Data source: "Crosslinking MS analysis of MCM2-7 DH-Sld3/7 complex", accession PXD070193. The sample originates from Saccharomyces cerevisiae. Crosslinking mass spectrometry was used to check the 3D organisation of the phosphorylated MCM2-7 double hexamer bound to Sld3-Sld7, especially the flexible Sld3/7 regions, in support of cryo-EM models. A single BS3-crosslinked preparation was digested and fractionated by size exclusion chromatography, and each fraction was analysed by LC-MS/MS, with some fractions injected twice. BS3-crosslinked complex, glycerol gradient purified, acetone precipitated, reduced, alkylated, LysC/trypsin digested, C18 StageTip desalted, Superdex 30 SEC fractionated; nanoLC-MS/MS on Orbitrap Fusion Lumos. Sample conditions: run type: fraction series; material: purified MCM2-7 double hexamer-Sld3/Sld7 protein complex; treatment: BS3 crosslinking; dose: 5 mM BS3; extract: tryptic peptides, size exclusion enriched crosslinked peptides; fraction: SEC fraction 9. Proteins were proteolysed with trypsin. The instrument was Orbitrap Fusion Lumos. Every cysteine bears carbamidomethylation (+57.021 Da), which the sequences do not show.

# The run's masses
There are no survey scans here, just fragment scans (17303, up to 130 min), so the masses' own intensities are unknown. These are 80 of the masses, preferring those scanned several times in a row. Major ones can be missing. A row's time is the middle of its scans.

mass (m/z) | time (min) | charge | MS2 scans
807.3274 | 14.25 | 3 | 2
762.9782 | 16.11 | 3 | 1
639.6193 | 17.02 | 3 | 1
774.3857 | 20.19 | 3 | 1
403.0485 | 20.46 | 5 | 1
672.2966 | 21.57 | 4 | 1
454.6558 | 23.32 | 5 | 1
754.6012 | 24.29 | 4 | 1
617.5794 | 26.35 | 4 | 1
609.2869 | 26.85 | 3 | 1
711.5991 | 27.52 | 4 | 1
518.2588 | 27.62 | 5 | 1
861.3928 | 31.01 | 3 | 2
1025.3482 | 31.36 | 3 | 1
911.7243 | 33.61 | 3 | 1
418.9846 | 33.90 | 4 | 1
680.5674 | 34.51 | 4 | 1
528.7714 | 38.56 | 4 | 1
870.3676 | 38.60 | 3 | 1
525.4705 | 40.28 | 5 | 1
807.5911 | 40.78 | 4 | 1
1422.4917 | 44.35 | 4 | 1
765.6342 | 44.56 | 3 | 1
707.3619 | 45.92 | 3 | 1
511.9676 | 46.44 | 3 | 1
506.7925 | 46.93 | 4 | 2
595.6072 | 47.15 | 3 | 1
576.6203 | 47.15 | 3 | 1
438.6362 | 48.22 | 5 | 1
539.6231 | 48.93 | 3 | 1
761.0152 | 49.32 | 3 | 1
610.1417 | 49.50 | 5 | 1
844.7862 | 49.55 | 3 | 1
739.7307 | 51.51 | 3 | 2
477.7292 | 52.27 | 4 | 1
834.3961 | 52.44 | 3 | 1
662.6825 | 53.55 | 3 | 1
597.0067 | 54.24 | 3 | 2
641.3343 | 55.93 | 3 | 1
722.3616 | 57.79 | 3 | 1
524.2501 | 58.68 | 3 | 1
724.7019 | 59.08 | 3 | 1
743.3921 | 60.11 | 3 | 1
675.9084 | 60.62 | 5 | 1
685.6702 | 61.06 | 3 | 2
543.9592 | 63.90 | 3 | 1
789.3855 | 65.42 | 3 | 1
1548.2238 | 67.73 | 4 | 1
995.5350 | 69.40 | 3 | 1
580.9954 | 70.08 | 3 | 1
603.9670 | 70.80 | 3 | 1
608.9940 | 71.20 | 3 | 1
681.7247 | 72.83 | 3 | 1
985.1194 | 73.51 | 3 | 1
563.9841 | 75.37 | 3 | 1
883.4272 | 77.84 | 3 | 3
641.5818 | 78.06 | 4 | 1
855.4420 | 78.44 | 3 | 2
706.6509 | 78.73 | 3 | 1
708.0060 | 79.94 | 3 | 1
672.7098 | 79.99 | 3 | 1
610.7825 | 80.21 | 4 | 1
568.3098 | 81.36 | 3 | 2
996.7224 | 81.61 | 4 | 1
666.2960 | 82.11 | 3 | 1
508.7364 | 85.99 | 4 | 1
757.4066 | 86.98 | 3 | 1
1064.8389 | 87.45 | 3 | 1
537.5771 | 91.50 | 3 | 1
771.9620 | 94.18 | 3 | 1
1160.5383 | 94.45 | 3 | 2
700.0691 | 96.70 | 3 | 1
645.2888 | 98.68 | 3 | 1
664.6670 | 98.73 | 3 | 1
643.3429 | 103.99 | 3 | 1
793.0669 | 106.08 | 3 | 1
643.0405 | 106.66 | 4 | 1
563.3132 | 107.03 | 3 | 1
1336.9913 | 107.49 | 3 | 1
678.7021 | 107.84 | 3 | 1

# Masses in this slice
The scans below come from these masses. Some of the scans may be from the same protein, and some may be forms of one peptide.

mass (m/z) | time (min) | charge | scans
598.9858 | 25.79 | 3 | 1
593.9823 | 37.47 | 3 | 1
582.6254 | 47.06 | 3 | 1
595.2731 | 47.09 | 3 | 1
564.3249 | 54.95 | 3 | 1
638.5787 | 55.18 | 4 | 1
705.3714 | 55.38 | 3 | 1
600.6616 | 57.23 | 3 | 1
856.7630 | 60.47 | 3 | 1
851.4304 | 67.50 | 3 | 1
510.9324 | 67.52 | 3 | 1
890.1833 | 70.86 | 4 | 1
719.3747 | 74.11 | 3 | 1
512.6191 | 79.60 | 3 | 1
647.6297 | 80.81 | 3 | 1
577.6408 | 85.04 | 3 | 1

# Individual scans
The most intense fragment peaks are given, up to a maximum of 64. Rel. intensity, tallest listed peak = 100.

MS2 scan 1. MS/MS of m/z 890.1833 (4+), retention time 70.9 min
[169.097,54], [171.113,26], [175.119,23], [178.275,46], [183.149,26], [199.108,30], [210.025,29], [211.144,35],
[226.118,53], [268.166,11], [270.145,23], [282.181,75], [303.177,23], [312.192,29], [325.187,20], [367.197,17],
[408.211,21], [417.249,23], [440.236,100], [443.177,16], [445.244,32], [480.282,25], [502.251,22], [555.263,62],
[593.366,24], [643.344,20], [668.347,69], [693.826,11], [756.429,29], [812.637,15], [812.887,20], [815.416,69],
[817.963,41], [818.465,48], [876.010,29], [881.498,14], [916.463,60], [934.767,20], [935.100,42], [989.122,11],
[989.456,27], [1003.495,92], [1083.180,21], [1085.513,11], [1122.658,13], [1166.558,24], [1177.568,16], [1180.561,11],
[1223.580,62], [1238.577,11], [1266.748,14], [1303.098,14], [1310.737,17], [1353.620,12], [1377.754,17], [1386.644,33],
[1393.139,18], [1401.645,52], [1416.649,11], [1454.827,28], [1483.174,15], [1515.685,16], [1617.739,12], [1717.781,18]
Fragment matches: [(175.119, "y1"), (303.177, "y2"), (440.236, "y3"), (555.263, "y4"), (668.347, "y5"), (815.416, "y6"), (408.211, "y6++"), (916.463, "y7"), (1003.495, "y8"), (502.251, "y8++"), (1166.558, "y9"), (1223.580, "y10"), (1386.644, "y11"), (693.826, "y11++"), (1515.685, "y12"), (1717.781, "y14"), (1180.561, "y20++"), (1401.645, "y24++"), (934.767, "y24+++"), (1483.174, "y25++"), (989.122, "y25+++"), (211.144, "b2"), (312.192, "b3"), (480.282, "b5"), (593.366, "b6"), (756.429, "b7"), (1393.139, "y24-NH3++"), (183.149, "a2"), (169.097, "int. PA"), (171.113, "int. PT-CO"), (199.108, "int. PT"), (270.145, "int. TPA"), (282.181, "int. PAI"), (367.197, "int. PTPA"), (443.177, "int. PTED"), (445.244, "int. PAIY"), (643.344, "int. PTPAIY"), (935.100, "y24+++ iso1"), (989.456, "y25+++ iso1")]
Hits:
#1 IPTPAIYPTEDTEGNKLTTEYGYSTFIDHQR: 99%
Source protein: DNA replication licensing factor MCM3 (MCM3, P24279)

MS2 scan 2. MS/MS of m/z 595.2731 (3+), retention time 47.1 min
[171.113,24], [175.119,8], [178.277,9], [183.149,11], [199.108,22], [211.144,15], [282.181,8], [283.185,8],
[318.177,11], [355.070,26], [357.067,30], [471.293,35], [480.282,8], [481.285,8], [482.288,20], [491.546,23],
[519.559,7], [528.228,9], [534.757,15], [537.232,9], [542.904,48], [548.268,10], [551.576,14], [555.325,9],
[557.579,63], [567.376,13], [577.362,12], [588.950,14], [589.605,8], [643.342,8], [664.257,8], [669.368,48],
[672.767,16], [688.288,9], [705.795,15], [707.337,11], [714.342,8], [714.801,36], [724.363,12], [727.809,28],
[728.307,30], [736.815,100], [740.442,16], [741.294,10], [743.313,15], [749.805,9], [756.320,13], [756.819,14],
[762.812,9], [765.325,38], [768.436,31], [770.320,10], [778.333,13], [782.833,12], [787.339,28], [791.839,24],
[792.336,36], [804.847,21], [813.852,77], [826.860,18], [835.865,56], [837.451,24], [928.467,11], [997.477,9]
Fragment matches: [(318.177, "y3"), (548.268, "y5"), (688.288, "y12++"), (736.815, "y13++"), (491.546, "y13+++"), (787.339, "y14++"), (835.865, "y15++"), (557.579, "y15+++"), (211.144, "b2"), (480.282, "b5"), (727.809, "y13-H2O++"), (728.307, "y13-NH3++"), (778.333, "y14-H2O++"), (826.860, "y15-H2O++"), (183.149, "a2"), (282.181, "int. PAI"), (643.342, "int. PTPAIY")]
Hits:
#1 IPTPAIYPTEDTEGNK with a calcium ion in place of two protons (+37.947 Da) (unlocalised): 40%
Source protein: DNA replication licensing factor MCM3 (MCM3, P24279), if the peptide is right

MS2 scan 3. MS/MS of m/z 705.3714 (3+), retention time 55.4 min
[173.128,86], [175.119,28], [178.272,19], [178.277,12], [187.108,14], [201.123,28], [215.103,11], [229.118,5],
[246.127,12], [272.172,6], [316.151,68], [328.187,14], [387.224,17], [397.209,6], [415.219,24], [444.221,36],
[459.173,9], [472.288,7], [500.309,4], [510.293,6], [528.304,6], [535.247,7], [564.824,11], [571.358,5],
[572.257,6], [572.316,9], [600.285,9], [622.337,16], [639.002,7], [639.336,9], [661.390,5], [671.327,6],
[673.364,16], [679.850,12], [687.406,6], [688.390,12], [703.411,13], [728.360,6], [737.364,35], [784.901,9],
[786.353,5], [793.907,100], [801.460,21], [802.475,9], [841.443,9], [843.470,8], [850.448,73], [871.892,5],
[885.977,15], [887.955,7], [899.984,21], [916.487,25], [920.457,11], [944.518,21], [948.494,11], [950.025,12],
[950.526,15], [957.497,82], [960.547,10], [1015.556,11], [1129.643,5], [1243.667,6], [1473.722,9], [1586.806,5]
Fragment matches: [(175.119, "y1"), (444.221, "y4"), (572.316, "y5"), (673.364, "y6"), (801.460, "y7"), (916.487, "y8"), (1015.556, "y9"), (564.824, "y10++"), (1243.667, "y11"), (622.337, "y11++"), (679.850, "y12++"), (1473.722, "y13"), (737.364, "y13++"), (1586.806, "y14"), (793.907, "y14++"), (850.448, "y15++"), (899.984, "y16++"), (957.497, "y17++"), (201.123, "b2"), (316.151, "b3"), (415.219, "b4"), (528.304, "b5"), (728.360, "y13-H2O++"), (784.901, "y14-H2O++"), (841.443, "y15-H2O++"), (948.494, "y17-H2O++"), (397.209, "b4-H2O"), (510.293, "b5-H2O"), (173.128, "a2"), (387.224, "a4"), (500.309, "a5"), (187.108, "int. DV-CO"), (215.103, "int. DV"), (229.118, "int. ID"), (328.187, "int. IDV"), (459.173, "int. LDDD")]
Hits:
#1 SIDVILDDDLVDKTKPGDR: 99%
Source protein: DNA replication licensing factor MCM3 (MCM3, P24279)

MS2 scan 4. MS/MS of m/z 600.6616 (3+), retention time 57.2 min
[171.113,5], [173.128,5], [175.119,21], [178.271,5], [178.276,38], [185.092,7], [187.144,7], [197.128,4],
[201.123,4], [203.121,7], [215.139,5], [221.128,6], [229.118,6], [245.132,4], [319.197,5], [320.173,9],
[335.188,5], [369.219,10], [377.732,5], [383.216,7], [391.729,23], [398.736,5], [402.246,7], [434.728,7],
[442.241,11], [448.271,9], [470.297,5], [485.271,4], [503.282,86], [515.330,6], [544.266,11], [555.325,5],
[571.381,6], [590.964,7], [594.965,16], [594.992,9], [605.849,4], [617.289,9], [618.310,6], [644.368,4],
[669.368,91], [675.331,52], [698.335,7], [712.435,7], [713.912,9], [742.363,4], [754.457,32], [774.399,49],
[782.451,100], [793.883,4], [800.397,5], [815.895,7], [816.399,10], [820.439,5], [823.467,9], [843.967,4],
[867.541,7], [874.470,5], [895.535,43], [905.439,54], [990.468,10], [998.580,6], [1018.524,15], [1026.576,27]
Fragment matches: [(319.197, "y3"), (503.282, "y5"), (618.310, "y6"), (675.331, "y7"), (774.399, "y8"), (905.439, "y9"), (1018.524, "y10"), (442.241, "b4"), (555.325, "b5"), (669.368, "b6"), (335.188, "b6++"), (782.451, "b7"), (391.729, "b7++"), (895.535, "b8"), (448.271, "b8++"), (1026.576, "b9"), (201.123, "y2-NH3"), (485.271, "y5-H2O"), (383.216, "b7-NH3++"), (754.457, "a7"), (867.541, "a8"), (998.580, "a9"), (185.092, "int. PS"), (229.118, "int. DI"), (245.132, "int. LM")]
Hits:
#1 LRGDINILMVGDPSTAK: 99%
Source protein: DNA replication licensing factor MCM3 (MCM3, P24279)

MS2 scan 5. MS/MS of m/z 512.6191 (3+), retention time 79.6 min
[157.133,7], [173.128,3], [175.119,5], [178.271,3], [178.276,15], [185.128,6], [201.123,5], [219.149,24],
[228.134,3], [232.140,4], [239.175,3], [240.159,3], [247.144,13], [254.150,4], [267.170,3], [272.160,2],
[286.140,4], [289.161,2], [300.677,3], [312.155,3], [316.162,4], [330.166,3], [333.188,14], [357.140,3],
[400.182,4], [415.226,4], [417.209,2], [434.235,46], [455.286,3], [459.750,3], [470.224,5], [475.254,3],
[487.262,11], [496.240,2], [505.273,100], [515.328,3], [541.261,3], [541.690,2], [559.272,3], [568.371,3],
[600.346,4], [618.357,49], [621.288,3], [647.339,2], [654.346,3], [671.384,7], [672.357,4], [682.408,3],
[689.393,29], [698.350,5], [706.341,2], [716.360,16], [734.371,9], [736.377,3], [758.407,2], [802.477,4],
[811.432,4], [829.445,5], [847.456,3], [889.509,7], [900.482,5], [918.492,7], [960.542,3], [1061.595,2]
Fragment matches: [(175.119, "y1"), (232.140, "y2"), (333.188, "y3"), (434.235, "y4"), (505.273, "y5"), (618.357, "y6"), (689.393, "y7"), (802.477, "y8"), (889.509, "y9"), (960.542, "y10"), (1061.595, "y11"), (247.144, "b2"), (475.254, "b4"), (647.339, "b6"), (734.371, "b7"), (847.456, "b8"), (918.492, "b9"), (316.162, "y3-NH3"), (417.209, "y4-NH3"), (487.262, "y5-H2O"), (600.346, "y6-H2O"), (300.677, "y6-H2O++"), (671.384, "y7-H2O"), (559.272, "b5-NH3"), (716.360, "b7-H2O"), (829.445, "b8-H2O"), (900.482, "b9-H2O"), (219.149, "a2"), (157.133, "int. LA-CO"), (173.128, "int. SL-CO"), (185.128, "int. LA"), (201.123, "int. SL"), (254.150, "int. ASL-H2O"), (272.160, "int. ASL"), (312.155, "int. LN(deam)T-H2O"), (330.166, "int. LN(deam)T")]
Hits:
#1 FVLN(deam)TASLAIATTGR: 95%
Source protein: DNA replication licensing factor MCM3 (MCM3, P24279)

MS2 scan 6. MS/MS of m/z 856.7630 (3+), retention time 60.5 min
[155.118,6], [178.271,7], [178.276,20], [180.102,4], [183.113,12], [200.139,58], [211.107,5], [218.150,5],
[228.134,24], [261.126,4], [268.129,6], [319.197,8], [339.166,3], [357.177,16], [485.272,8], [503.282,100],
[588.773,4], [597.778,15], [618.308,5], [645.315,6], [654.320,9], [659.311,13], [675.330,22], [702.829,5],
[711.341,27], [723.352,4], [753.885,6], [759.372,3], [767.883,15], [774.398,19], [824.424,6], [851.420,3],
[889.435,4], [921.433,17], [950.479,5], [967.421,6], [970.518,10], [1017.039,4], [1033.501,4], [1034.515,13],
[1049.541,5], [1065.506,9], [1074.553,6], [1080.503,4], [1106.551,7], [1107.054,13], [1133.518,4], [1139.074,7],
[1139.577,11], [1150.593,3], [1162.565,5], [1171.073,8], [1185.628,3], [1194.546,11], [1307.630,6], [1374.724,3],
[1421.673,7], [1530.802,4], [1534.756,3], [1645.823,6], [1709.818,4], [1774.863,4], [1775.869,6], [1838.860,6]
Fragment matches: [(218.150, "y2"), (319.197, "y3"), (503.282, "y5"), (618.308, "y6"), (675.330, "y7"), (774.398, "y8"), (921.433, "y9"), (1034.515, "y10"), (1374.724, "y13"), (1106.551, "y21++"), (1171.073, "y22++"), (228.134, "b2"), (357.177, "b3"), (1194.546, "b11"), (597.778, "b11++"), (1307.630, "b12"), (654.320, "b12++"), (1421.673, "b13"), (711.341, "b13++"), (1534.756, "b14"), (767.883, "b14++"), (824.424, "b15++"), (1033.501, "b19++"), (485.272, "y5-H2O"), (970.518, "y10-CH4SO"), (1074.553, "y21-CH4SO++"), (1139.074, "y22-CH4SO++"), (1162.565, "y22-NH3++"), (211.107, "b2-NH3"), (339.166, "b3-H2O"), (588.773, "b11-H2O++"), (645.315, "b12-H2O++"), (702.829, "b13-NH3++"), (759.372, "b14-NH3++"), (889.435, "b16-NH3++"), (200.139, "a2"), (261.126, "int. LM(ox)"), (1107.054, "y21++ iso1"), (1139.577, "y22-CH4SO++ iso1")]
Hits:
#1 NLEN(deam)GSHLRGDINILM(ox)VGDPSTAK: 35%
Source protein: DNA replication licensing factor MCM3 (MCM3, P24279), if the peptide is right

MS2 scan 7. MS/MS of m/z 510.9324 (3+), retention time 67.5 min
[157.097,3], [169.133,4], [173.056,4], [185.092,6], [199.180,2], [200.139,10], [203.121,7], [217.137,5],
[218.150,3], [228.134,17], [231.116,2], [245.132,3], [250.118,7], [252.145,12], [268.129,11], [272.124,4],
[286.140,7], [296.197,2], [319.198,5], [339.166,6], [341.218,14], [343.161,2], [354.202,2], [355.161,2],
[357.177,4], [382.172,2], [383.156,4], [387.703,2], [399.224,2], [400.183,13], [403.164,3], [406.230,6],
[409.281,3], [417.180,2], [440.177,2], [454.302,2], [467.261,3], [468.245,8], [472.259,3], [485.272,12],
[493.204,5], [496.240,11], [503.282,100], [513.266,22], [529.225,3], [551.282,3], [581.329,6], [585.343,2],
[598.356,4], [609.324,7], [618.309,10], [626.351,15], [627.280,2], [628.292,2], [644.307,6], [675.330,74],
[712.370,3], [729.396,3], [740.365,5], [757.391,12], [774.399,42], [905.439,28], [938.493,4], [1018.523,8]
Against scan 4, the neutral mass is about 269.19 Da lighter. Recurring here: that scan's y3, y5, y6, y7, y8, y9 and y10. Shifted by that mass: that scan's b4 to 173.056 (b2 here), b5 to 286.140 (b3 here), b6 to 400.183 (b4 here), b7 to 513.266 (b5 here), b8 to 626.351 (b6 here).
Fragment matches: [(218.150, "y2"), (319.198, "y3"), (406.230, "y4"), (503.282, "y5"), (252.145, "y5++"), (618.309, "y6"), (675.330, "y7"), (774.399, "y8"), (387.703, "y8++"), (905.439, "y9"), (1018.523, "y10"), (173.056, "b2"), (286.140, "b3"), (400.183, "b4"), (513.266, "b5"), (626.351, "b6"), (757.391, "b7"), (200.139, "y2-H2O"), (485.272, "y5-H2O"), (268.129, "b3-H2O"), (382.172, "b4-H2O"), (383.156, "b4-NH3"), (496.240, "b5-NH3"), (609.324, "b6-NH3"), (740.365, "b7-NH3"), (598.356, "a6"), (729.396, "a7"), (157.097, "int. VG"), (185.092, "int. PS"), (203.121, "int. MV-CO"), (217.137, "int. LM-CO"), (228.134, "int. IN"), (231.116, "int. MV"), (245.132, "int. LM"), (272.124, "int. VGD"), (341.218, "int. INI"), (343.161, "int. DIN"), (357.177, "int. PSTA"), (403.164, "int. MVGD"), (454.302, "int. INIL"), (472.259, "int. NILM")]
Hits:
#1 GDINILMVGDPSTAK: 99%
Source protein: DNA replication licensing factor MCM3 (MCM3, P24279)

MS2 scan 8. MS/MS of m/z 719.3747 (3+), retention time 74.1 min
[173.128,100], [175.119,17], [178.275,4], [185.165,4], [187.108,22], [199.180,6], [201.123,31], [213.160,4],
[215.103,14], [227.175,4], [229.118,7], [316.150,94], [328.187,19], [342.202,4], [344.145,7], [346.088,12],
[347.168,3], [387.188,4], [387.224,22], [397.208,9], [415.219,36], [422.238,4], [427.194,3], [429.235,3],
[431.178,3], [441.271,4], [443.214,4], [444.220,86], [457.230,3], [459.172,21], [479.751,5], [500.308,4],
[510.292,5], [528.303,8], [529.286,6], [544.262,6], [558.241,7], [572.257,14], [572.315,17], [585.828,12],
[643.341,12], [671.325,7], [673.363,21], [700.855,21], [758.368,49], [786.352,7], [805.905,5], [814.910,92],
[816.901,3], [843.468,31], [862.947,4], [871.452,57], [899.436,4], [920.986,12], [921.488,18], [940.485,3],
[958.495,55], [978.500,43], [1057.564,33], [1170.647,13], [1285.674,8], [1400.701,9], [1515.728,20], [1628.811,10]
Against scan 3, this peptide measures about 42.01 Da heavier. Recurring here: scan 3's b2, b3, b4, b5, y1, y4, y5 and y6. Shifted by that mass, divided by the ion's charge: scan 3's y7 to 843.468, y8 to 958.495, y9 to 1057.564, y10++ to 585.828, y11 to 1285.674.
Fragment matches: [(175.119, "y1"), (347.168, "y3"), (444.220, "y4"), (572.315, "y5"), (673.363, "y6"), (843.468, "y7"), (422.238, "y7++"), (958.495, "y8"), (479.751, "y8++"), (1057.564, "y9"), (529.286, "y9++"), (1170.647, "y10"), (585.828, "y10++"), (1285.674, "y11"), (643.341, "y11++"), (1400.701, "y12"), (700.855, "y12++"), (1515.728, "y13"), (758.368, "y13++"), (1628.811, "y14"), (814.910, "y14++"), (920.986, "y16++"), (978.500, "y17++"), (201.123, "b2"), (316.150, "b3"), (415.219, "b4"), (528.303, "b5"), (427.194, "y4-NH3"), (940.485, "y8-H2O"), (805.905, "y14-H2O++"), (397.208, "b4-H2O"), (510.292, "b5-H2O"), (173.128, "a2"), (387.224, "a4"), (500.308, "a5"), (185.165, "int. VI-CO"), (187.108, "int. DV-CO"), (199.180, "int. IL-CO"), (213.160, "int. VI"), (215.103, "int. DV"), (227.175, "int. IL"), (229.118, "int. ID"), (328.187, "int. IDV"), (342.202, "int. ILD"), (344.145, "int. LDD"), (346.088, "int. DDD"), (387.188, "int. DK(ac)T"), (441.271, "int. IDVI"), (443.214, "int. DDLV"), (457.230, "int. ILDD"), (459.172, "int. LDDD"), (921.488, "y16++ iso1")]
Hits:
#1 SIDVILDDDLVDK(ac)TKPGDR: 90%
Source protein: DNA replication licensing factor MCM3 (MCM3, P24279)

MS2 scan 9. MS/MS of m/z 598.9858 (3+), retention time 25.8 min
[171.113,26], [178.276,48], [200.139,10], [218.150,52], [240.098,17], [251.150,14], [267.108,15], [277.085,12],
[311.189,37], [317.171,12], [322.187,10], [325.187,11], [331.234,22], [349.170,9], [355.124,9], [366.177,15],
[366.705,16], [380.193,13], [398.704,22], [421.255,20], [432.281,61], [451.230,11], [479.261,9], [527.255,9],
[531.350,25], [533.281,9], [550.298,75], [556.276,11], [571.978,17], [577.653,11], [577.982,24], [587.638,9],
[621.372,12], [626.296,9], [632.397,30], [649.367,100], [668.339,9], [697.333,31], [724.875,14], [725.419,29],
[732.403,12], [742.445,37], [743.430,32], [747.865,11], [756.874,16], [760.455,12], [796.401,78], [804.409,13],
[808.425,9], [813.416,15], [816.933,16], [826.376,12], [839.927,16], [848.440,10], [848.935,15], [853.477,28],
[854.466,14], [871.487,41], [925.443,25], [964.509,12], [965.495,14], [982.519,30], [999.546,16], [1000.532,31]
Fragment matches: [(218.150, "y2"), (331.234, "y3"), (432.281, "y4"), (531.350, "y5"), (742.445, "y7"), (999.546, "y9"), (848.440, "y15++"), (171.113, "b2"), (421.255, "b4"), (550.298, "b5"), (649.367, "b6"), (325.187, "b6++"), (796.401, "b7"), (398.704, "b7++"), (925.443, "b8"), (527.255, "b9++"), (200.139, "y2-H2O"), (725.419, "y7-NH3"), (853.477, "y8-NH3"), (982.519, "y9-NH3"), (747.865, "y13-NH3++"), (804.409, "y14-NH3++"), (839.927, "y15-NH3++"), (732.403, "b7-CH4SO"), (621.372, "a6"), (577.653, "p-CH4SO+++"), (251.150, "int. IH"), (267.108, "int. HE"), (277.085, "int. M(ox)E"), (322.187, "int. AIH"), (366.177, "int. HEV"), (380.193, "int. IHE"), (451.230, "int. AIHE"), (479.261, "int. IHEV"), (848.935, "y15++ iso1")]
Hits:
#1 VAIHEVM(ox)EQQT(-h2o)VTIAK: 30%
#2 VAIHEVM(ox)E(-h2o)QQTVTIAK: 20%
Source protein: DNA replication licensing factor MCM3 (MCM3, P24279), if the peptide is right

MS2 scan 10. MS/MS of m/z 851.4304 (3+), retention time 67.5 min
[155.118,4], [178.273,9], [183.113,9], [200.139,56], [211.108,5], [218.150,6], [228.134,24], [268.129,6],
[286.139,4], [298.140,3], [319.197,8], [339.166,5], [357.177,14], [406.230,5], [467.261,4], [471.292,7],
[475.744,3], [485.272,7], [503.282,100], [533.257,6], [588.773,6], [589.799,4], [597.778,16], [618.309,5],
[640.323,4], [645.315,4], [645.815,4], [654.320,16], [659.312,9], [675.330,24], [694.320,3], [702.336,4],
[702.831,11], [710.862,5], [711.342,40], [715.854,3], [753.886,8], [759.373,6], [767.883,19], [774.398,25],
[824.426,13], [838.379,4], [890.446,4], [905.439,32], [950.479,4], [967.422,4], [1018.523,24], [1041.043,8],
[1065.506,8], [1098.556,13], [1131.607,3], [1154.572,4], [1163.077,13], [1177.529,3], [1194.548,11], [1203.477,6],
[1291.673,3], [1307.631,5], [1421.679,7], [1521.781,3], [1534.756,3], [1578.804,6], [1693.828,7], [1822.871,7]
Compared with scan 4, the neutral mass is about 752.31 Da heavier. Shared peaks include scan 4's y3, y5, y6, y7, y8, y9 and y10. Moved by the same mass, divided by the ion's charge: that scan's b4 to 1194.548 (b11 here), b5 to 1307.631 (b12 here), b6 to 1421.679 (b13 here), b6++ to 711.342 (b13++ here), b7 to 1534.756 (b14 here).
Fragment matches: [(218.150, "y2"), (319.197, "y3"), (406.230, "y4"), (503.282, "y5"), (618.309, "y6"), (675.330, "y7"), (774.398, "y8"), (905.439, "y9"), (1018.523, "y10"), (1131.607, "y11"), (1041.043, "y20++"), (1098.556, "y21++"), (1163.077, "y22++"), (228.134, "b2"), (357.177, "b3"), (1194.548, "b11"), (597.778, "b11++"), (1307.631, "b12"), (654.320, "b12++"), (1421.679, "b13"), (711.342, "b13++"), (1534.756, "b14"), (767.883, "b14++"), (824.426, "b15++"), (485.272, "y5-H2O"), (1154.572, "y22-NH3++"), (211.108, "b2-NH3"), (339.166, "b3-H2O"), (1177.529, "b11-NH3"), (588.773, "b11-H2O++"), (645.315, "b12-H2O++"), (702.336, "b13-H2O++"), (702.831, "b13-NH3++"), (759.373, "b14-NH3++"), (200.139, "a2"), (286.139, "int. GDI"), (645.815, "b12-H2O++ iso1")]
Hits:
#1 NLEN(deam)GSHLRGDINILMVGDPSTAK: 98%
Source protein: DNA replication licensing factor MCM3 (MCM3, P24279)

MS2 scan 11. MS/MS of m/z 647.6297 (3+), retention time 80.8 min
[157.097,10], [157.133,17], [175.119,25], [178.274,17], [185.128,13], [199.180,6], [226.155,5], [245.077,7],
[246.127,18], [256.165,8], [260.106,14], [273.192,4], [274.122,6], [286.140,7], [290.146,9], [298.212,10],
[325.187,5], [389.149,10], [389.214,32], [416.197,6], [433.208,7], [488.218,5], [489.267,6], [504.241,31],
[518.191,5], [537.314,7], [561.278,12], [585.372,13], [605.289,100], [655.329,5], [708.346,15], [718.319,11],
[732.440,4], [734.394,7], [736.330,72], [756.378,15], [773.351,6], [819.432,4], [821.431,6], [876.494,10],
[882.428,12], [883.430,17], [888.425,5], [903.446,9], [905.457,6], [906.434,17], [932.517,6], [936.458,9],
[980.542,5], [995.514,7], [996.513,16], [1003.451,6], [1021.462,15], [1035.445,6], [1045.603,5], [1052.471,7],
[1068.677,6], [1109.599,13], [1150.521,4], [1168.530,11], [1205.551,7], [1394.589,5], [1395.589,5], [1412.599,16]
Fragment matches: [(175.119, "y1"), (290.146, "y2"), (389.214, "y3"), (504.241, "y4"), (605.289, "y5"), (736.330, "y6"), (906.434, "y7"), (1021.462, "y8"), (1168.530, "y9"), (1412.599, "y11"), (157.097, "b2"), (256.165, "b3"), (416.197, "b4"), (773.351, "b7"), (1035.445, "b9"), (1205.551, "b10"), (718.319, "y6-H2O"), (888.425, "y7-H2O"), (1003.451, "y8-H2O"), (1150.521, "y9-H2O"), (1394.589, "y11-H2O"), (245.077, "int. DE"), (246.127, "int. CI-CO"), (260.106, "int. VC"), (274.122, "int. CI"), (286.140, "int. DK(ac)"), (389.149, "int. CID"), (433.208, "int. FDK(ac)"), (488.218, "int. VCID"), (518.191, "int. CIDE"), (1395.589, "y11-H2O iso1")]
Hits:
#1 GVVCIDEFDK(ac)MTDVDR: 90%
Source protein: DNA replication licensing factor MCM3 (MCM3, P24279)

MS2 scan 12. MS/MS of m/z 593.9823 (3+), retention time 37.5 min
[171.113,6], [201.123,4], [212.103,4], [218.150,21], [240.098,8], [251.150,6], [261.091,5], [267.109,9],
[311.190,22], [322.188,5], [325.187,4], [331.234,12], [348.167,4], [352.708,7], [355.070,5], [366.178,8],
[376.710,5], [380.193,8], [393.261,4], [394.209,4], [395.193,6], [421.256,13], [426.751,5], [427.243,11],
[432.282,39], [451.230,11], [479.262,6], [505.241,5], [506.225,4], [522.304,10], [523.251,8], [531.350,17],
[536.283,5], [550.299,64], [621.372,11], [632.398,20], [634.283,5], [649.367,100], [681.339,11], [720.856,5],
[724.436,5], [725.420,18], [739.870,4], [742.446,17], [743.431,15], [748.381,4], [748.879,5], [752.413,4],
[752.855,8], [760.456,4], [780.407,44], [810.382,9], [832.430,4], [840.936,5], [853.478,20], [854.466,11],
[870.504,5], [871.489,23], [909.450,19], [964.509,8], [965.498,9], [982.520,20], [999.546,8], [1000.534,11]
Fragment matches: [(218.150, "y2"), (331.234, "y3"), (432.282, "y4"), (531.350, "y5"), (632.398, "y6"), (760.456, "y7"), (871.489, "y8"), (1000.534, "y9"), (748.879, "y13++"), (840.936, "y15++"), (171.113, "b2"), (421.256, "b4"), (550.299, "b5"), (649.367, "b6"), (325.187, "b6++"), (780.407, "b7"), (909.450, "b8"), (201.123, "y2-NH3"), (742.446, "y7-H2O"), (743.431, "y7-NH3"), (853.478, "y8-H2O"), (854.466, "y8-NH3"), (427.243, "y8-H2O++"), (982.520, "y9-H2O"), (739.870, "y13-H2O++"), (832.430, "y15-NH3++"), (393.261, "a4"), (522.304, "a5"), (621.372, "a6"), (752.413, "a7"), (212.103, "int. Q(-nh3)Q-CO"), (240.098, "int. Q(-nh3)Q"), (251.150, "int. IH"), (261.091, "int. ME"), (267.109, "int. HE"), (322.188, "int. AIH"), (348.167, "int. HEV-H2O"), (366.178, "int. HEV"), (380.193, "int. IHE"), (451.230, "int. AIHE"), (479.262, "int. IHEV")]
Hits:
#1 VAIHEVMEQ(-nh3)QTVTIAK: 70%
#2 VAIHEVMEQQ(-nh3)TVTIAK: 5%
Source protein: DNA replication licensing factor MCM3 (MCM3, P24279), if the peptide is right

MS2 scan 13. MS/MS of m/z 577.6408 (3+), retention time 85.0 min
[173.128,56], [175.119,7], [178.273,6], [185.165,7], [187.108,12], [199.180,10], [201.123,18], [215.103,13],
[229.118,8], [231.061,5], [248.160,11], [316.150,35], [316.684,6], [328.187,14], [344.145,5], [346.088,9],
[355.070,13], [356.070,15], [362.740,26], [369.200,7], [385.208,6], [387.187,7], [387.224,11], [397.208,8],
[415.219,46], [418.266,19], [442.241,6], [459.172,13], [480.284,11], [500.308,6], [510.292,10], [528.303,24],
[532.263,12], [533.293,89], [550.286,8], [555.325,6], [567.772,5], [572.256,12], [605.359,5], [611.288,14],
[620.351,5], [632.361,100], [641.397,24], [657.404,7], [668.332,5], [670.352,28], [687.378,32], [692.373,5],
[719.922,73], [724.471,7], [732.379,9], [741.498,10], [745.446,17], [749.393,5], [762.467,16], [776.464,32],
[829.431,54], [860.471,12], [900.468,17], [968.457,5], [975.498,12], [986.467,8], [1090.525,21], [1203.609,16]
Relative to scan 8, this peptide measures about 425.20 Da lighter. Shared peaks include that scan's b2, b3, b4 and b5. Shifted by that mass, divided by the ion's charge: scan 8's y6 to 248.160 (y2 here), y7 to 418.266 (y3 here), y8 to 533.293 (y4 here), y9 to 632.361 (y5 here), y9++ to 316.684 (y5++ here).
Fragment matches: [(248.160, "y2"), (418.266, "y3"), (533.293, "y4"), (632.361, "y5"), (316.684, "y5++"), (745.446, "y6"), (860.471, "y7"), (975.498, "y8"), (1090.525, "y9"), (1203.609, "y10"), (201.123, "b2"), (316.150, "b3"), (415.219, "b4"), (528.303, "b5"), (986.467, "b9"), (397.208, "b4-H2O"), (510.292, "b5-H2O"), (968.457, "b9-H2O"), (173.128, "a2"), (387.224, "a4"), (500.308, "a5"), (187.108, "int. DV-CO"), (215.103, "int. DV"), (229.118, "int. ID"), (231.061, "int. DD"), (328.187, "int. IDV"), (344.145, "int. LDD"), (346.088, "int. DDD"), (385.208, "int. VDK(ac)"), (387.187, "int. DK(ac)T"), (459.172, "int. LDDD")]
Hits:
#1 SIDVILDDDLVDK(ac)TK: 99%
Source protein: DNA replication licensing factor MCM3 (MCM3, P24279)

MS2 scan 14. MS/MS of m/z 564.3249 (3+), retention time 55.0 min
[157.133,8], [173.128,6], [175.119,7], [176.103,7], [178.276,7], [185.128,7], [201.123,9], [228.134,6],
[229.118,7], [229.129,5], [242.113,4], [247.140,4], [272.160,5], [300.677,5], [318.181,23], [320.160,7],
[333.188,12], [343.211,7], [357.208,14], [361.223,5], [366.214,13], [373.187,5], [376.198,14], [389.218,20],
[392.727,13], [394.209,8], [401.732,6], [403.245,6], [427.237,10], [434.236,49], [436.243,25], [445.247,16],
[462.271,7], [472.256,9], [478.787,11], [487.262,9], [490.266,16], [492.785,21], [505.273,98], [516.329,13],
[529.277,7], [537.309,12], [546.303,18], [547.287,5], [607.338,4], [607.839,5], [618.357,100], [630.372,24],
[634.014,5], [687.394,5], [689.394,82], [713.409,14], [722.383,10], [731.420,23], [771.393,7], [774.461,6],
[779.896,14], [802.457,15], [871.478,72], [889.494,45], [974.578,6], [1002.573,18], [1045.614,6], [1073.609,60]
Against scan 5, this peptide measures about 155.12 Da heavier. Recurring here: scan 5's y1, y3, y4, y5, y6 and y7. Shifted by that mass: scan 5's b4 to 630.372 (b5 here), b6 to 802.457 (b7 here), b7 to 889.494 (b8 here), b8 to 1002.573 (b9 here), b9 to 1073.609 (b10 here).
Fragment matches: [(175.119, "y1"), (333.188, "y3"), (434.236, "y4"), (505.273, "y5"), (618.357, "y6"), (689.394, "y7"), (403.245, "b3"), (516.329, "b4"), (630.372, "b5"), (731.420, "b6"), (366.214, "b6++"), (802.457, "b7"), (401.732, "b7++"), (889.494, "b8"), (445.247, "b8++"), (1002.573, "b9"), (1073.609, "b10"), (537.309, "b10++"), (487.262, "y5-H2O"), (300.677, "y6-H2O++"), (713.409, "b6-H2O"), (357.208, "b6-H2O++"), (392.727, "b7-H2O++"), (871.478, "b8-H2O"), (436.243, "b8-H2O++"), (492.785, "b9-H2O++"), (774.461, "a7"), (974.578, "a9"), (1045.614, "a10"), (157.133, "int. LA-CO"), (173.128, "int. SL-CO"), (185.128, "int. LA"), (201.123, "int. SL"), (228.134, "int. LN"), (272.160, "int. ASL")]
Hits:
#1 RFVLNTASLAIATTGR: 99%
Source protein: DNA replication licensing factor MCM3 (MCM3, P24279)

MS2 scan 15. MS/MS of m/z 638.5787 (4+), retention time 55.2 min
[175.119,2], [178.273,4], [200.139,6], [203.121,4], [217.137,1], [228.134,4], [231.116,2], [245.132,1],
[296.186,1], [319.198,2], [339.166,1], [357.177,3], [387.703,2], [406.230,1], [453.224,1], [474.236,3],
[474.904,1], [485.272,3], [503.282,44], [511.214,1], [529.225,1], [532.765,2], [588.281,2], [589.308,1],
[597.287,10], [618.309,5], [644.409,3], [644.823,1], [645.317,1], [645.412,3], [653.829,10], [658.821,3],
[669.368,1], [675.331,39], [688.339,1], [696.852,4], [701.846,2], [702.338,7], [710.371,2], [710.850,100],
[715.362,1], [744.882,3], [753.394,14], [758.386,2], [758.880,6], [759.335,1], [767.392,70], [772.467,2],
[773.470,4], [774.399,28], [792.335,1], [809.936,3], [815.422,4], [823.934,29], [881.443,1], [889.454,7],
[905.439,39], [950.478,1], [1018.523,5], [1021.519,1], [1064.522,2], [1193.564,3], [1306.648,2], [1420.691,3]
Relative to scan 10, this peptide measures about 0.98 Da lighter. The peaks in common include that scan's y3, y4, y5, y6, y7, y8, y9 and y10. Shifted by that mass, divided by the ion's charge: that scan's b11 to 1193.564, b11++ to 597.287, b12 to 1306.648, b12++ to 653.829, b13 to 1420.691.
Fragment matches: [(319.198, "y3"), (406.230, "y4"), (503.282, "y5"), (618.309, "y6"), (675.331, "y7"), (774.399, "y8"), (387.703, "y8++"), (905.439, "y9"), (453.224, "y9++"), (1018.523, "y10"), (228.134, "b2"), (357.177, "b3"), (1021.519, "b9"), (1193.564, "b11"), (597.287, "b11++"), (1306.648, "b12"), (653.829, "b12++"), (1420.691, "b13"), (710.850, "b13++"), (474.236, "b13+++"), (767.392, "b14++"), (823.934, "b15++"), (889.454, "b16++"), (485.272, "y5-H2O"), (339.166, "b3-H2O"), (511.214, "b5-NH3"), (588.281, "b11-H2O++"), (644.823, "b12-H2O++"), (645.317, "b12-NH3++"), (701.846, "b13-H2O++"), (702.338, "b13-NH3++"), (758.386, "b14-H2O++"), (758.880, "b14-NH3++"), (815.422, "b15-NH3++"), (200.139, "a2"), (203.121, "int. MV-CO"), (217.137, "int. LM-CO"), (231.116, "int. MV"), (245.132, "int. LM")]
Hits:
#1 NLENGSHLRGDINILMVGDPSTAK: 99%
Source protein: DNA replication licensing factor MCM3 (MCM3, P24279)

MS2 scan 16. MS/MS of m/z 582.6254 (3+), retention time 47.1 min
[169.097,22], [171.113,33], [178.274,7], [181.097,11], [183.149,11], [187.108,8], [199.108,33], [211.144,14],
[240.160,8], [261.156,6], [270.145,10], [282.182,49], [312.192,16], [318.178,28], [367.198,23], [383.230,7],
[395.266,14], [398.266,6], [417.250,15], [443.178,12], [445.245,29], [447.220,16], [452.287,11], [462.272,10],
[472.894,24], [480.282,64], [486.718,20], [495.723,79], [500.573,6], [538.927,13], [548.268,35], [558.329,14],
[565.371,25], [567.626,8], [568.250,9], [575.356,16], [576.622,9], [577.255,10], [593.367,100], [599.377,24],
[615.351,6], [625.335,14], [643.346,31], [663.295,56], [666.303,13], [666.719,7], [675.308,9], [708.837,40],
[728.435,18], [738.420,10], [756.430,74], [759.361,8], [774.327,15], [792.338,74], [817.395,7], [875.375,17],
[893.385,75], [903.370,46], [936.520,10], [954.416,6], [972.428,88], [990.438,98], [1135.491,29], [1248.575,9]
Against scan 1, the neutral mass is about 1811.85 Da lighter. Recurring here: that scan's b2, b3, b5, b6 and b7. Moved by the same mass, divided by the ion's charge: scan 1's y24++ to 495.723 (y9++ here), y25++ to 577.255 (y10++ here).
Fragment matches: [(261.156, "y2"), (318.178, "y3"), (447.220, "y4"), (548.268, "y5"), (663.295, "y6"), (792.338, "y7"), (893.385, "y8"), (990.438, "y9"), (495.723, "y9++"), (577.255, "y10++"), (211.144, "b2"), (312.192, "b3"), (480.282, "b5"), (593.367, "b6"), (756.430, "b7"), (774.327, "y7-H2O"), (875.375, "y8-H2O"), (972.428, "y9-H2O"), (486.718, "y9-H2O++"), (1135.491, "y10-H2O"), (568.250, "y10-H2O++"), (1248.575, "y11-H2O"), (708.837, "y13-H2O++"), (759.361, "y14-H2O++"), (462.272, "b5-H2O"), (575.356, "b6-H2O"), (738.420, "b7-H2O"), (936.520, "b9-H2O"), (183.149, "a2"), (452.287, "a5"), (565.371, "a6"), (728.435, "a7"), (576.622, "p-H2O+++"), (169.097, "int. PA"), (171.113, "int. PT-CO"), (181.097, "int. PT-H2O"), (199.108, "int. PT"), (270.145, "int. TPA"), (282.182, "int. PAI"), (367.198, "int. PTPA"), (383.230, "int. TPAI"), (443.178, "int. PTED"), (445.245, "int. PAIY"), (643.346, "int. PTPAIY")]
Hits:
#1 IPTPAIYPTEDTEGNK: 99%
Source protein: DNA replication licensing factor MCM3 (MCM3, P24279)

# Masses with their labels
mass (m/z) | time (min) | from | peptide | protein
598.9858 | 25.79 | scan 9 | VAIHEVM(ox)EQQT(-h2o)VTIAK (only a guess) | MCM3, if the peptide is right
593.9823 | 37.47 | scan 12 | VAIHEVMEQ(-nh3)QTVTIAK (uncertain) | MCM3, if the peptide is right
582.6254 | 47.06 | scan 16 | IPTPAIYPTEDTEGNK | MCM3
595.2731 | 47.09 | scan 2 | IPTPAIYPTEDTEGNK, carrying a calcium ion in place of two protons (+37.947 Da) at an undetermined site (only a guess) | MCM3, if the peptide is right
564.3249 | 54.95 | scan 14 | RFVLNTASLAIATTGR | MCM3
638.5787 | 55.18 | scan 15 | NLENGSHLRGDINILMVGDPSTAK | MCM3
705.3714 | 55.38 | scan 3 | SIDVILDDDLVDKTKPGDR | MCM3
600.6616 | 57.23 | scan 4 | LRGDINILMVGDPSTAK | MCM3
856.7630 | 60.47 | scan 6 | NLEN(deam)GSHLRGDINILM(ox)VGDPSTAK (only a guess) | MCM3, if the peptide is right
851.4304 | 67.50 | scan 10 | NLEN(deam)GSHLRGDINILMVGDPSTAK | MCM3
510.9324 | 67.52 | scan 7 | GDINILMVGDPSTAK | MCM3
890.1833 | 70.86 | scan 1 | IPTPAIYPTEDTEGNKLTTEYGYSTFIDHQR | MCM3
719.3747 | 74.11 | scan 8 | SIDVILDDDLVDK(ac)TKPGDR | MCM3
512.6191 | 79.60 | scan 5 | FVLN(deam)TASLAIATTGR | MCM3
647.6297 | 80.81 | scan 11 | GVVCIDEFDK(ac)MTDVDR | MCM3
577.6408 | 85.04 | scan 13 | SIDVILDDDLVDK(ac)TK | MCM3

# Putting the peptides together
- Scans 1, 3, 4, 5, 7, 8, 10, 11, 13, 14, 15 and 16: 10 peptides of DNA replication licensing factor MCM3 (MCM3, P24279). These scans cover residues 225-255, 273-291, 392-415, 420-435 and 468-483 of its 971 residues. Scans 2, 6, 9 and 12 may belong here too.